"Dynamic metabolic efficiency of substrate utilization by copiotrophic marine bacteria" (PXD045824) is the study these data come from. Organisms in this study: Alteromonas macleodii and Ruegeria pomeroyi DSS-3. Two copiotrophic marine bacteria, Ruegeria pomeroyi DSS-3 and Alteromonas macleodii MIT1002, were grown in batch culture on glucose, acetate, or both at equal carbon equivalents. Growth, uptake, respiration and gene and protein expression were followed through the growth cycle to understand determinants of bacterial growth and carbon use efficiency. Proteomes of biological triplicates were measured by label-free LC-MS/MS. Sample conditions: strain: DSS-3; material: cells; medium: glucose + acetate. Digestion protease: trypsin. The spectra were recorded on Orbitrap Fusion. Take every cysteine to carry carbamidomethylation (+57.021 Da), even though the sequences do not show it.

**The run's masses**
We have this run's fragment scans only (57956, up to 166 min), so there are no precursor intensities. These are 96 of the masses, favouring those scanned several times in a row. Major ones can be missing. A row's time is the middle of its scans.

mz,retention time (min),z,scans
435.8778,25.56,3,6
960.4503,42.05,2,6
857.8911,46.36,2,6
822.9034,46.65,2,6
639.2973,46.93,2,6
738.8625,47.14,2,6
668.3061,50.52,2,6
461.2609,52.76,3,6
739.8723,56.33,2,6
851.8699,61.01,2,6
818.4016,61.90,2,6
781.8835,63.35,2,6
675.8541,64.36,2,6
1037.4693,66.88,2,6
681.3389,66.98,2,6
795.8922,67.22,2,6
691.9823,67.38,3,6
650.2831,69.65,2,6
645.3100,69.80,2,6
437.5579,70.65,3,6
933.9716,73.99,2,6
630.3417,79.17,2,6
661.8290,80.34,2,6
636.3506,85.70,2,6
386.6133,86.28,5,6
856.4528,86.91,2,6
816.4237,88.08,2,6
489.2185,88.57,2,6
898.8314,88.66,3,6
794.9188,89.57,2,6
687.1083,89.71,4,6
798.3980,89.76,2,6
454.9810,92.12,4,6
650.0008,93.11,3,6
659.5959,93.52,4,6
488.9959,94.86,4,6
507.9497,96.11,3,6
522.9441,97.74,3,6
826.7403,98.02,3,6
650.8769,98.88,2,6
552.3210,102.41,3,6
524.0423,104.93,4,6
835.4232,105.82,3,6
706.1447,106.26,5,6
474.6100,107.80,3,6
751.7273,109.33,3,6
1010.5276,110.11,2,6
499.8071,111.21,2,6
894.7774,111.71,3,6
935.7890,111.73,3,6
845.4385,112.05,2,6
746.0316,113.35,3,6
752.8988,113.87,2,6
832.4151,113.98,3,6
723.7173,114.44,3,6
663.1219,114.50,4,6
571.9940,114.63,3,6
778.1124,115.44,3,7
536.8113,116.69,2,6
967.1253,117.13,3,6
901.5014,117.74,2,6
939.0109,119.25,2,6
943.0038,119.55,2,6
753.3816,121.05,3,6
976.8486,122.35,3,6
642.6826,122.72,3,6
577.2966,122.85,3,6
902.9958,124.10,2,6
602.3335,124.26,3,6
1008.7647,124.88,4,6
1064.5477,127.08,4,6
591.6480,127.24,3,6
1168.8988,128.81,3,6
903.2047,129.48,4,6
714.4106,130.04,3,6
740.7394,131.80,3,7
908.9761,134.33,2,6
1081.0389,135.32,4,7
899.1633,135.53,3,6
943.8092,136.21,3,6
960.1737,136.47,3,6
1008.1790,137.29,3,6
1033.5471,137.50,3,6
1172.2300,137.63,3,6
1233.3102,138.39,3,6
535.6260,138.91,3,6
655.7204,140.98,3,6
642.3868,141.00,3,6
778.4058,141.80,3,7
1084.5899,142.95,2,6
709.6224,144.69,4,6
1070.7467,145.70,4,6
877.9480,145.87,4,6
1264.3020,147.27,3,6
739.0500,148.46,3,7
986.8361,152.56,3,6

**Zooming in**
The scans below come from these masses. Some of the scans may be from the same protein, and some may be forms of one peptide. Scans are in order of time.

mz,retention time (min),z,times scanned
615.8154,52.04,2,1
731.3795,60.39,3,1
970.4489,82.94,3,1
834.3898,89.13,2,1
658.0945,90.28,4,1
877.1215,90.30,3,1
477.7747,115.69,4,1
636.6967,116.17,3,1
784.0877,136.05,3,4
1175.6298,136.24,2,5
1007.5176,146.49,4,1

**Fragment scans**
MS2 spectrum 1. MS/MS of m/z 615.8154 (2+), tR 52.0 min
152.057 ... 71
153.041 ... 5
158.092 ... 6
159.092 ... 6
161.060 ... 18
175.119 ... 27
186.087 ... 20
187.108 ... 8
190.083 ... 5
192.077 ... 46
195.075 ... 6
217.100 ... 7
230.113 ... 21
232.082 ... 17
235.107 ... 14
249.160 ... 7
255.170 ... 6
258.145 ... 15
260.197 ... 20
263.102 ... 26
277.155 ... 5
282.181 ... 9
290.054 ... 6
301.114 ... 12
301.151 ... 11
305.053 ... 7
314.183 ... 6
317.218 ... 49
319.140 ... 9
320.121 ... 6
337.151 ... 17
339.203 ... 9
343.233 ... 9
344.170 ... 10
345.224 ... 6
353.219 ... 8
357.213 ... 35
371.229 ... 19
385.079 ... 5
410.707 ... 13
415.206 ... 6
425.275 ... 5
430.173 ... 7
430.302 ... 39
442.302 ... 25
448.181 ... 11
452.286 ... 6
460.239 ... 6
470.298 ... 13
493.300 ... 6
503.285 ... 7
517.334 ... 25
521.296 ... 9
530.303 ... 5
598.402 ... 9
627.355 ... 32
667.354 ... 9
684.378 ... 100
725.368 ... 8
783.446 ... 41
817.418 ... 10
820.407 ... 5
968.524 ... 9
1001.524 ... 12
Candidates:
* FDGQVGPGQAVR, probability 99%
Annotation: 175.119 y_1; 345.224 y_3; 530.303 y_5; 627.355 y_6; 314.183 y_6²⁺; 684.378 y_7; 783.446 y_8; 968.524 y_10; 263.102 b_2; 320.121 b_3; 448.181 b_4; 158.092 y_1-NH3; 667.354 y_7-NH3; 430.173 b_4-H2O; 235.107 a_2; 301.114 internal DGQ

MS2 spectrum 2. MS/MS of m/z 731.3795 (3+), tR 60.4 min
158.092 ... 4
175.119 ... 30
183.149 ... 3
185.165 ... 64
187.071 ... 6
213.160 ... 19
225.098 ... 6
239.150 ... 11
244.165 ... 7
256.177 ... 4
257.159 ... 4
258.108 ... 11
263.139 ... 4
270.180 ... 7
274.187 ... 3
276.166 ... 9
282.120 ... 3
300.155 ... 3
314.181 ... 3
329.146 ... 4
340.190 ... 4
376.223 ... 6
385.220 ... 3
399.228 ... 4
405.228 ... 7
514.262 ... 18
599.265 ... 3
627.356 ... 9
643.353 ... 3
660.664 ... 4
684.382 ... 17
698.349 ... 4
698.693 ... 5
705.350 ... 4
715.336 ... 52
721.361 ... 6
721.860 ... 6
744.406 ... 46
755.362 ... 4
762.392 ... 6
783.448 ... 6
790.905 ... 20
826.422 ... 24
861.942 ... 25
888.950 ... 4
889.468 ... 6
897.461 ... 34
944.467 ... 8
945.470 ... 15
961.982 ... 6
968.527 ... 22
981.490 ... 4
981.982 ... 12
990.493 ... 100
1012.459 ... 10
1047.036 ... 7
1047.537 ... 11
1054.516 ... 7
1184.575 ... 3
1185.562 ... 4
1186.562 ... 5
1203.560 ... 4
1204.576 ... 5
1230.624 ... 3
Against scan 1, this peptide measures about 961.50 Da heavier. Shared peaks include scan 1's y_1, y_6, y_6²⁺, y_7, y_8 and y_10.
Candidates:
* VIGEAAAGHRFDGQVGPGQAVR, probability 99%
Annotation: 175.119 y_1; 274.187 y_2; 627.356 y_6; 314.181 y_6²⁺; 684.382 y_7; 783.448 y_8; 968.527 y_10; 1230.624 y_12; 762.392 y_14²⁺; 790.905 y_15²⁺; 826.422 y_16²⁺; 861.942 y_17²⁺; 897.461 y_18²⁺; 961.982 y_19²⁺; 990.493 y_20²⁺; 660.664 y_20³⁺; 1047.036 y_21²⁺; 213.160 b_2; 270.180 b_3; 399.228 b_4; 705.350 b_14²⁺; 158.092 y_1-NH3; 257.159 y_2-NH3; 888.950 y_18-NH3²⁺; 981.490 y_20-H2O²⁺; 981.982 y_20-NH3²⁺; 185.165 a_2; 187.071 internal GE; 258.108 internal GEA; 300.155 internal IGE; 329.146 internal GEAA; 1047.537 y_21²⁺ M+1
Looks chimeric with: VREQSDPIEMVR, 2+, precursor 729.87. Ions: 256.177 b_2; 385.220 b_3; 405.228 y_3; 715.336 b_6; 744.406 y_6; 1054.516 b_9; 1185.562 b_10; 1203.560 y_10

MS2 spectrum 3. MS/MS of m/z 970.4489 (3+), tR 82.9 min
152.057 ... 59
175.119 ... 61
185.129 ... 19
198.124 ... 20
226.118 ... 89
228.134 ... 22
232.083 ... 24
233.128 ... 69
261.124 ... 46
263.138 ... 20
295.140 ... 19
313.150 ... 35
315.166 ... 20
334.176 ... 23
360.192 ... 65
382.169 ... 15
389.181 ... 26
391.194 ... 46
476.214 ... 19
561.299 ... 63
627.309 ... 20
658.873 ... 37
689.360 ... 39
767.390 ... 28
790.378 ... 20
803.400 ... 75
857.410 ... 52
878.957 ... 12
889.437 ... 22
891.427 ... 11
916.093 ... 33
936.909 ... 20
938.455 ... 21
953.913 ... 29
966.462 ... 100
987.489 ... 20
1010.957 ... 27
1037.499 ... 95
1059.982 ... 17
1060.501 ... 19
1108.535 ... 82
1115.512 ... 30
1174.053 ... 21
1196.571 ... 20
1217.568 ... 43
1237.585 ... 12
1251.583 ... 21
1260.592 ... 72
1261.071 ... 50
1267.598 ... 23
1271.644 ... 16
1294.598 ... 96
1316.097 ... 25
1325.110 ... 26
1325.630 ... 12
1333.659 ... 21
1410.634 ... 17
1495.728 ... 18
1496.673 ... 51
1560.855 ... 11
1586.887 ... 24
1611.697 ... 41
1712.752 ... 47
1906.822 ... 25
Candidates:
* YPQSSVQVIGHTDSDGEAAYNQGLSER picked at isotope +1, probability 90%
Annotation: 175.119 y_1; 391.194 y_3; 561.299 y_5; 689.360 y_6; 803.400 y_7; 966.462 y_8; 1037.499 y_9; 1108.535 y_10; 1237.585 y_11; 1294.598 y_12; 1496.673 y_14; 1611.697 y_15; 1712.752 y_16; 1906.822 y_18; 953.913 y_18²⁺; 1059.982 y_20²⁺; 1260.592 y_24²⁺; 261.124 b_2; 389.181 b_3; 476.214 b_4; 790.378 b_7; 889.437 b_8; 1115.512 y_21-NH3²⁺; 1251.583 y_24-H2O²⁺; 1316.097 y_25-NH3²⁺; 233.128 a_2; 198.124 internal PQ-CO; 226.118 internal PQ; 228.134 internal VQ; 295.140 internal PQS-H2O; 313.150 internal PQS; 315.166 internal SVQ; 627.309 internal PQSSVQ

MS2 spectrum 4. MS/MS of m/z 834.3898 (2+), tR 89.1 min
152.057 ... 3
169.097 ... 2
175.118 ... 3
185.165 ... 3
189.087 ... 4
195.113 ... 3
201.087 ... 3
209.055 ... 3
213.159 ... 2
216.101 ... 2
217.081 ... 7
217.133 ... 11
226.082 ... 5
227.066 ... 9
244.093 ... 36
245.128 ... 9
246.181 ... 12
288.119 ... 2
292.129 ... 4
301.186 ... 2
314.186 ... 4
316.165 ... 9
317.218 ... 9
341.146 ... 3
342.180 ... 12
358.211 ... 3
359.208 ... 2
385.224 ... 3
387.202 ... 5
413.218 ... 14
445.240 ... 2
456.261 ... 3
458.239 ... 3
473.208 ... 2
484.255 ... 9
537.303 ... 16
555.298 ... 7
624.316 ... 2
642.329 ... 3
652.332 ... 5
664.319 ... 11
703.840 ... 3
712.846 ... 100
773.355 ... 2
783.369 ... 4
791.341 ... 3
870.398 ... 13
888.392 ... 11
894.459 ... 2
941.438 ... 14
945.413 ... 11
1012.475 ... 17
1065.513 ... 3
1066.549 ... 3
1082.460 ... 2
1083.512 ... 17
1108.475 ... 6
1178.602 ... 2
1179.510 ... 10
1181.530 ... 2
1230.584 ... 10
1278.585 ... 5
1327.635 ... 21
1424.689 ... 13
Candidates:
* DQPPFAAASMDGYAVK, probability 99%
Annotation: 246.181 y_2; 317.218 y_3; 537.303 y_5; 652.332 y_6; 783.369 y_7; 870.398 y_8; 941.438 y_9; 1012.475 y_10; 1083.512 y_11; 1230.584 y_12; 1327.635 y_13; 664.319 y_13²⁺; 1424.689 y_14; 712.846 y_14²⁺; 244.093 b_2; 341.146 b_3; 703.840 y_14-H2O²⁺; 226.082 b_2-H2O; 227.066 b_2-NH3; 216.101 a_2; 195.113 internal PP; 217.133 internal PF-CO; 245.128 internal PF; 292.129 internal GYA; 316.165 internal PFA; 342.180 internal PPF; 387.202 internal PFAA; 413.218 internal PPFA; 458.239 internal PFAAA; 484.255 internal PPFAA

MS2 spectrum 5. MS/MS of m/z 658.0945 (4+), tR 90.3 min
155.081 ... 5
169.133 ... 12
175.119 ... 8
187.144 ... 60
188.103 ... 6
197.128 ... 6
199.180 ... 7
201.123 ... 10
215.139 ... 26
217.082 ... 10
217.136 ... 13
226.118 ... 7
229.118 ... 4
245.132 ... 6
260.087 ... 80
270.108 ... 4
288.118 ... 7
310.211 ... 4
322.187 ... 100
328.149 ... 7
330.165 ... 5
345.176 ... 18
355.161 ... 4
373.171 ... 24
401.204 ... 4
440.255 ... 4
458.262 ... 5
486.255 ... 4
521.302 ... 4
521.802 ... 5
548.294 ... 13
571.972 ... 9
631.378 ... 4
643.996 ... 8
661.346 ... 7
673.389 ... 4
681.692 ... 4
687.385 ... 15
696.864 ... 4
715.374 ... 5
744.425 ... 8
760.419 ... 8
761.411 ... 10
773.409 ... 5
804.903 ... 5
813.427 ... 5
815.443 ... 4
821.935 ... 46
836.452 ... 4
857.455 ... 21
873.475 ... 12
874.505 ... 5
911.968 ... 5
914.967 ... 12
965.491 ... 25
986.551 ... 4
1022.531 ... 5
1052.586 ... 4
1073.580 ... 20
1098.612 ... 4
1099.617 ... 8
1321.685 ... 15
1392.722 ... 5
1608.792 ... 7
Candidates:
* SGDLITITDAPGDKTNIRPAGVDFR, probability 99%
Annotation: 175.119 y_1; 322.187 y_2; 687.385 y_12²⁺; 773.409 y_14²⁺; 821.935 y_15²⁺; 548.294 y_15³⁺; 857.455 y_16²⁺; 571.972 y_16³⁺; 914.967 y_17²⁺; 965.491 y_18²⁺; 643.996 y_18³⁺; 681.692 y_19³⁺; 715.374 y_20³⁺; 260.087 b_3; 373.171 b_4; 486.255 b_5; 813.427 y_15-NH3²⁺; 355.161 b_4-H2O; 345.176 a_4; 458.262 a_5; 155.081 internal PG; 187.144 internal IT-CO; 197.128 internal IT-H2O; 201.123 internal DL-CO; 215.139 internal IT; 217.082 internal TD; 226.118 internal APG; 229.118 internal DL; 270.108 internal PGD; 288.118 internal TDA; 330.165 internal ITD; 401.204 internal ITDA

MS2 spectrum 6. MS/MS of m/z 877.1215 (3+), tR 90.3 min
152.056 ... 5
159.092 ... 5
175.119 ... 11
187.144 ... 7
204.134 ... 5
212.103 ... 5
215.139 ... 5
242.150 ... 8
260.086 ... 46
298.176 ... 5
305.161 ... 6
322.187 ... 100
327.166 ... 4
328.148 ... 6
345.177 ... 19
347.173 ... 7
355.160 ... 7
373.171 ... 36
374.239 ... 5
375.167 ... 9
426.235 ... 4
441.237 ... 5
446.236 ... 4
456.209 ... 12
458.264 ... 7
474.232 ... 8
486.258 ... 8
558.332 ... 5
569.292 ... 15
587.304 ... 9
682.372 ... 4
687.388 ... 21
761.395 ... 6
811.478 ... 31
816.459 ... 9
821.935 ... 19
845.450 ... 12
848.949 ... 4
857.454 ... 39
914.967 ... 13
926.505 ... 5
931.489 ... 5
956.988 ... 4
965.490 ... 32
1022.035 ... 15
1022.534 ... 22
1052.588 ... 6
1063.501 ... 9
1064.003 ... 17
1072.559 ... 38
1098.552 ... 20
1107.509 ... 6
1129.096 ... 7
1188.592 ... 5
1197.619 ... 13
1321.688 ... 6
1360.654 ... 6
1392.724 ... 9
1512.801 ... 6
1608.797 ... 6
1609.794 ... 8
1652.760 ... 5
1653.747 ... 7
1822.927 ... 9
The same neutral mass as scan 5, at another charge and at about the same time. The peaks in common include scan 5's b_5, y_1, y_2, y_12²⁺, y_15²⁺, y_16²⁺, y_17²⁺ and y_18²⁺.
Candidates:
* SGDLITITDAPGDKTNIRPAGVDFR, probability 99%
Annotation: 175.119 y_1; 322.187 y_2; 761.395 y_7; 687.388 y_12²⁺; 821.935 y_15²⁺; 857.454 y_16²⁺; 914.967 y_17²⁺; 965.490 y_18²⁺; 1022.035 y_19²⁺; 1072.559 y_20²⁺; 1129.096 y_21²⁺; 260.086 b_3; 373.171 b_4; 486.258 b_5; 587.304 b_6; 305.161 y_2-NH3; 848.949 y_16-NH3²⁺; 956.988 y_18-NH3²⁺; 355.160 b_4-H2O; 569.292 b_6-H2O; 682.372 b_7-H2O; 345.177 a_4; 187.144 internal IT-CO; 215.139 internal IT; 1022.534 y_19²⁺ M+1
Looks chimeric with: GVMQSPGGYVYEGDWADGQKEGLGK, 3+, precursor 876.74. Ions: 204.134 y_2; 374.239 y_4; 816.459 y_8; 931.489 y_9; 1188.592 y_11; 1360.654 y_13; 1652.760 y_15

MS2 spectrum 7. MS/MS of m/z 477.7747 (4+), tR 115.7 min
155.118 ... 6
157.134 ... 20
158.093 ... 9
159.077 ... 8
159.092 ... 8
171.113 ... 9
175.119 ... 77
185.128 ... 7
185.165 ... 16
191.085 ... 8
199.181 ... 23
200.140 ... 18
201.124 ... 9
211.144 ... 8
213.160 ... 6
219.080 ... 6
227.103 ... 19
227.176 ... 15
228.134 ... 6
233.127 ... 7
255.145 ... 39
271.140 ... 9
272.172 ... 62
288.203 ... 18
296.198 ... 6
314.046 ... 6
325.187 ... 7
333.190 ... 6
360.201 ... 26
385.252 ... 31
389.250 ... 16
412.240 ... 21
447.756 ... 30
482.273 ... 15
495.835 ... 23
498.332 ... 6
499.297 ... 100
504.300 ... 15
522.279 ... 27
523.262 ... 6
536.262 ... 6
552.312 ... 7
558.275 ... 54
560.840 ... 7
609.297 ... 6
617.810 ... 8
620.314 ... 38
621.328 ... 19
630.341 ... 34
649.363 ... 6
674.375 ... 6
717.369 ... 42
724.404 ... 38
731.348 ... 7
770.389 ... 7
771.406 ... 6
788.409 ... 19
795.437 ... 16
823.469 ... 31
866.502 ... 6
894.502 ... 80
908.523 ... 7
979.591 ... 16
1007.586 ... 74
Candidates:
* VLRPEEVALLASMNIPR, probability 70%
* ILRPEDVALLASMNIPR, probability 25%
Annotation (first sequence): 175.119 y_1; 272.172 y_2; 385.252 y_3; 499.297 y_4; 630.341 y_5; 717.369 y_6; 788.409 y_7; 213.160 b_2; 724.404 b_6; 823.469 b_7; 412.240 b_7²⁺; 894.502 b_8; 447.756 b_8²⁺; 1007.586 b_9; 504.300 b_9²⁺; 560.840 b_10²⁺; 158.093 y_1-NH3; 255.145 y_2-NH3; 482.273 y_4-NH3; 770.389 y_7-H2O; 185.165 a_2; 979.591 a_9; 157.134 internal AL-CO; 159.077 internal AS; 171.113 internal VA; 185.128 internal AL; 191.085 internal SM-CO; 199.181 internal LL-CO; 200.140 internal NI-CO; 211.144 internal IP; 219.080 internal SM; 227.103 internal PE; 227.176 internal LL; 228.134 internal NI; 325.187 internal NIP

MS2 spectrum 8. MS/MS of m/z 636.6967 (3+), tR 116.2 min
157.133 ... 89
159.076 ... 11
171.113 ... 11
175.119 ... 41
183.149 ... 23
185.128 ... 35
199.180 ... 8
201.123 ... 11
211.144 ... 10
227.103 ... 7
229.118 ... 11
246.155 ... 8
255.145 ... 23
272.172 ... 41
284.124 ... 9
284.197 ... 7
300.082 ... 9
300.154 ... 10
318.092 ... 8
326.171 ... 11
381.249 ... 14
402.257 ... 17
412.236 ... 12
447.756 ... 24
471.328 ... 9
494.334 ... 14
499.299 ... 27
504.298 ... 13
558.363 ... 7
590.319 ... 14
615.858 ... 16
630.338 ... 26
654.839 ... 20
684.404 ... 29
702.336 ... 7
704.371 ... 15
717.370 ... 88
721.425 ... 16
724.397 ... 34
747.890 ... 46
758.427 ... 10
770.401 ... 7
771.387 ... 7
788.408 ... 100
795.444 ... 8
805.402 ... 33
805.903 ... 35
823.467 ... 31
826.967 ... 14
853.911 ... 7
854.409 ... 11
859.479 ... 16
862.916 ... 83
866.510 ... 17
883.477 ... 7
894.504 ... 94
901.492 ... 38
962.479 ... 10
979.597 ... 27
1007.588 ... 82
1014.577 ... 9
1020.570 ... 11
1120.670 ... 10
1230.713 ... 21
Candidates:
* VLRPEEVALLASMNIPR, probability 60%
* ILRPEDVALLASMNIPR, probability 35%
Annotation (first sequence): 175.119 y_1; 272.172 y_2; 499.299 y_4; 630.338 y_5; 717.370 y_6; 788.408 y_7; 901.492 y_8; 1014.577 y_9; 724.397 b_6; 823.467 b_7; 412.236 b_7²⁺; 894.504 b_8; 447.756 b_8²⁺; 1007.588 b_9; 504.298 b_9²⁺; 1120.670 b_10; 255.145 y_2-NH3; 771.387 y_7-NH3; 883.477 y_8-H2O; 866.510 a_8; 979.597 a_9; 157.133 internal AL-CO; 159.076 internal AS; 171.113 internal VA; 183.149 internal IP-CO; 185.128 internal AL; 201.123 internal EV-CO; 211.144 internal IP; 227.103 internal PE; 229.118 internal EV; 284.197 internal VAL; 300.154 internal EVA

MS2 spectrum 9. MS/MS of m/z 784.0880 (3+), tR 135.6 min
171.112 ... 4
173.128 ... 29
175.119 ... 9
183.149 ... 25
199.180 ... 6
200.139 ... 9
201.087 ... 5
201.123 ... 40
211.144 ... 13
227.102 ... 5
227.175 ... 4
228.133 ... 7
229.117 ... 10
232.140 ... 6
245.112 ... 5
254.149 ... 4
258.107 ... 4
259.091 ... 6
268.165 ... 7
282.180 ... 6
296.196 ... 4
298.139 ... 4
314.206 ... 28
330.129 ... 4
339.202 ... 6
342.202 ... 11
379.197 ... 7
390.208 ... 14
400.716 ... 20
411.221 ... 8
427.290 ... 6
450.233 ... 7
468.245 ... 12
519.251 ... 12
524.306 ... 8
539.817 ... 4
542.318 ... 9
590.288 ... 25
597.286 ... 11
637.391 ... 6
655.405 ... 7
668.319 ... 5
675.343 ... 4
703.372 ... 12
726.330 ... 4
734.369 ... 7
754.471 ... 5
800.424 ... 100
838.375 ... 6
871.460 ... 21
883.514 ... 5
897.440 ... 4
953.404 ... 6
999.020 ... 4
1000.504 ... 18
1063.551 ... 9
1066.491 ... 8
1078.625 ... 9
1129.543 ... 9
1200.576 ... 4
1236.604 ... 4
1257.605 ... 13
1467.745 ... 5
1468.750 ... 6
Candidates:
* SLLLDLVEPLGAEEAPLAESAGR, probability 99%
Annotation: 175.119 y_1; 232.140 y_2; 390.208 y_4; 519.251 y_5; 590.288 y_6; 703.372 y_7; 800.424 y_8; 400.716 y_8²⁺; 871.460 y_9; 1000.504 y_10; 1129.543 y_11; 1200.576 y_12; 1257.605 y_13; 1467.745 y_15; 734.369 y_15²⁺; 201.123 b_2; 314.206 b_3; 427.290 b_4; 542.318 b_5; 655.405 b_6; 754.471 b_7; 883.514 b_8; 296.196 b_3-H2O; 524.306 b_5-H2O; 637.391 b_6-H2O; 173.128 a_2; 171.112 internal LG; 183.149 internal PL-CO; 199.180 internal LL-CO; 201.087 internal AE; 211.144 internal PL; 227.102 internal EP; 227.175 internal LL; 229.117 internal LD; 258.107 internal GAE; 259.091 internal EE; 268.165 internal PLG; 282.180 internal APL; 298.139 internal EAP; 330.129 internal AEE; 339.202 internal PLGA; 342.202 internal LLD; 411.221 internal EAPL; 468.245 internal PLGAE; 597.286 internal PLGAEE; 1468.750 y_15 M+1

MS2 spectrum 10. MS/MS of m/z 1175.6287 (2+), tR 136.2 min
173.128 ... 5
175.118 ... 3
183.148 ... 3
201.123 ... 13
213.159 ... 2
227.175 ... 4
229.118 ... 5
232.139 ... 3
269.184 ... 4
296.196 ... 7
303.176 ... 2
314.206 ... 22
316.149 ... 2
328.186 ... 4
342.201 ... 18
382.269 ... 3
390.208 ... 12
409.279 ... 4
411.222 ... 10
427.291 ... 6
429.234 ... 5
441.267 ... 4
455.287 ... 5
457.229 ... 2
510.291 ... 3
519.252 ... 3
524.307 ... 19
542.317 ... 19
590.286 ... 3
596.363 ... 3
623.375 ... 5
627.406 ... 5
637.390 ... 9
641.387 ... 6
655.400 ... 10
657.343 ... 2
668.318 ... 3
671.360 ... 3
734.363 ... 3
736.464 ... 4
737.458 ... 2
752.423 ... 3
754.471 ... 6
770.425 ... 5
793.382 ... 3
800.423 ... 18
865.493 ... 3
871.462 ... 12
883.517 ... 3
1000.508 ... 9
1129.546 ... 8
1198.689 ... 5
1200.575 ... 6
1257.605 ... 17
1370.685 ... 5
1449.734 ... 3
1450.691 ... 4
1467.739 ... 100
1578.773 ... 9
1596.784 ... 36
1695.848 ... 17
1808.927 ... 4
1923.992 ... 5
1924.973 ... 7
Same neutral mass as scan 9, at another charge. Shared peaks include scan 9's y_6, y_8, y_9, y_10, y_11, y_12, y_13 and y_15.
Candidates:
* SLLLDLVEPLGAEEAPLAESAGR, probability 99%
Annotation: 175.118 y_1; 232.139 y_2; 303.176 y_3; 390.208 y_4; 519.252 y_5; 590.286 y_6; 800.423 y_8; 871.462 y_9; 1000.508 y_10; 1129.546 y_11; 1200.575 y_12; 1257.605 y_13; 1370.685 y_14; 1467.739 y_15; 1596.784 y_16; 1695.848 y_17; 1808.927 y_18; 201.123 b_2; 314.206 b_3; 427.291 b_4; 542.317 b_5; 655.400 b_6; 754.471 b_7; 883.517 b_8; 1449.734 y_15-H2O; 1578.773 y_16-H2O; 296.196 b_3-H2O; 409.279 b_4-H2O; 524.307 b_5-H2O; 637.390 b_6-H2O; 736.464 b_7-H2O; 865.493 b_8-H2O; 173.128 a_2; 627.406 a_6; 213.159 internal LV; 227.175 internal LL; 229.118 internal LD; 328.186 internal DLV; 342.201 internal LLD; 411.222 internal EAPL; 441.267 internal LDLV; 455.287 internal LLLD; 457.229 internal DLVE

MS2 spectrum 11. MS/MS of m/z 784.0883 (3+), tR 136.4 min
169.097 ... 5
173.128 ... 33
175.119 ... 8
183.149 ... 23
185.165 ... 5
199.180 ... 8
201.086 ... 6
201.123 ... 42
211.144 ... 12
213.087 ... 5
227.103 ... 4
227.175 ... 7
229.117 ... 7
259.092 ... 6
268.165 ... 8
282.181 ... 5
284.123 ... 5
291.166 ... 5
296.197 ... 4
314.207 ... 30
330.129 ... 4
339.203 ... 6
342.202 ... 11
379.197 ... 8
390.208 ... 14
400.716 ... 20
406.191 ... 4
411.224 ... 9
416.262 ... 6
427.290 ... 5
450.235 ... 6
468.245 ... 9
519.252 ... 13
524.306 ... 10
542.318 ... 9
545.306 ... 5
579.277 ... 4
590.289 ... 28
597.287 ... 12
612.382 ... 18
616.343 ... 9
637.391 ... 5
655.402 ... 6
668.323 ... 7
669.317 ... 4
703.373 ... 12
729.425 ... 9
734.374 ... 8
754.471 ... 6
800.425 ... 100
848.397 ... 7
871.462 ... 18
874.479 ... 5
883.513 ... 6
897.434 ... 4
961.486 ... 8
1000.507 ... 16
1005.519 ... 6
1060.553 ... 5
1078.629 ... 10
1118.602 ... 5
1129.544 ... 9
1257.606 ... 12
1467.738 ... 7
Same neutral mass as scan 10, in a different charge state and at about the same time. Shared peaks include that scan's y_5, y_6, y_8, y_9, y_10, y_11, y_13 and y_15.
Candidates:
* SLLLDLVEPLGAEEAPLAESAGR, probability 99%
Annotation: 175.119 y_1; 390.208 y_4; 519.252 y_5; 590.289 y_6; 703.373 y_7; 800.425 y_8; 400.716 y_8²⁺; 871.462 y_9; 1000.507 y_10; 1129.544 y_11; 1257.606 y_13; 1467.738 y_15; 734.374 y_15²⁺; 201.123 b_2; 314.207 b_3; 427.290 b_4; 542.318 b_5; 655.402 b_6; 754.471 b_7; 883.513 b_8; 296.197 b_3-H2O; 524.306 b_5-H2O; 637.391 b_6-H2O; 173.128 a_2; 169.097 internal AP; 183.149 internal PL-CO; 199.180 internal LL-CO; 201.086 internal AE; 211.144 internal PL; 227.103 internal EP; 227.175 internal LL; 229.117 internal LD; 259.092 internal EE; 268.165 internal PLG; 282.181 internal APL; 330.129 internal AEE; 339.203 internal PLGA; 342.202 internal LLD; 411.224 internal EAPL; 468.245 internal PLGAE; 597.287 internal PLGAEE

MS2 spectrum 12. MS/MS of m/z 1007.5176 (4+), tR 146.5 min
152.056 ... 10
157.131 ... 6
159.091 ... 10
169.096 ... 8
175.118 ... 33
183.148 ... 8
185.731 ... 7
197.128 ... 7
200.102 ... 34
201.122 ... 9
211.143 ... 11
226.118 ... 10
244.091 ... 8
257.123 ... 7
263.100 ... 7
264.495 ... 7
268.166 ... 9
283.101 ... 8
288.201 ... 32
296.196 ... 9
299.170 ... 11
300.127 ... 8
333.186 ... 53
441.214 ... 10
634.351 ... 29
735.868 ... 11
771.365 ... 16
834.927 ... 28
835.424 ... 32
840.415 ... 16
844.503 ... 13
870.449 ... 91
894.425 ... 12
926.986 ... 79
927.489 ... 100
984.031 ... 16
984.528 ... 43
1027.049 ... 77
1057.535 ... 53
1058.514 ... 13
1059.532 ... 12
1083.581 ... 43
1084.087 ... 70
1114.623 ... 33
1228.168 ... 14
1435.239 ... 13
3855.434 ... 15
Candidates:
* AQVENGQIATFGDQDSSLLSILAQANALLMRPPEDSAR, probability 90%
Annotation: 175.118 y_1; 333.186 y_3; 771.365 y_7; 1058.514 y_9; 834.927 y_15²⁺; 870.449 y_16²⁺; 926.986 y_17²⁺; 1027.049 y_19²⁺; 1083.581 y_20²⁺; 200.102 b_2; 299.170 b_3; 840.415 b_8; 894.425 b_9-NH3; 201.122 internal SL; 244.091 internal EN; 257.123 internal ANA; 300.127 internal NGQ; 835.424 y_15²⁺ M+1; 927.489 y_17²⁺ M+1; 1084.087 y_20²⁺ M+1

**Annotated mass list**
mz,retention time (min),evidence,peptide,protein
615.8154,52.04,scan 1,FDGQVGPGQAVR,moaA
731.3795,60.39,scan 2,VIGEAAAGHRFDGQVGPGQAVR,moaA
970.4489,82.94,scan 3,YPQSSVQVIGHTDSDGEAAYNQGLSER picked at isotope +1,OmpA domain protein (Q5LMI7)
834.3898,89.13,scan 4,DQPPFAAASMDGYAVK,moaA
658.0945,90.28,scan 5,SGDLITITDAPGDKTNIRPAGVDFR,moaA
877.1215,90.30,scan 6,SGDLITITDAPGDKTNIRPAGVDFR,moaA
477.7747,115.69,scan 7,VLRPEEVALLASMNIPR (uncertain),"moaA, if the peptide is right"
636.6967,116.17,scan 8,VLRPEEVALLASMNIPR (uncertain),"moaA, if the peptide is right"
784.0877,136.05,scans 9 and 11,SLLLDLVEPLGAEEAPLAESAGR,moaA
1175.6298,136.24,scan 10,SLLLDLVEPLGAEEAPLAESAGR,moaA
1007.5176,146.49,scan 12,AQVENGQIATFGDQDSSLLSILAQANALLMRPPEDSAR,moaA

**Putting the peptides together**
- Scans 1, 2, 4, 5, 6, 9, 10, 11 and 12: 6 peptides of Molybdopterin molybdenumtransferase (moaA, Q5LRH5). These scans cover residues 9-31, 42-57, 69-90, 113-137 and 341-378 of its 389 residues. Scans 7 and 8 may belong here too.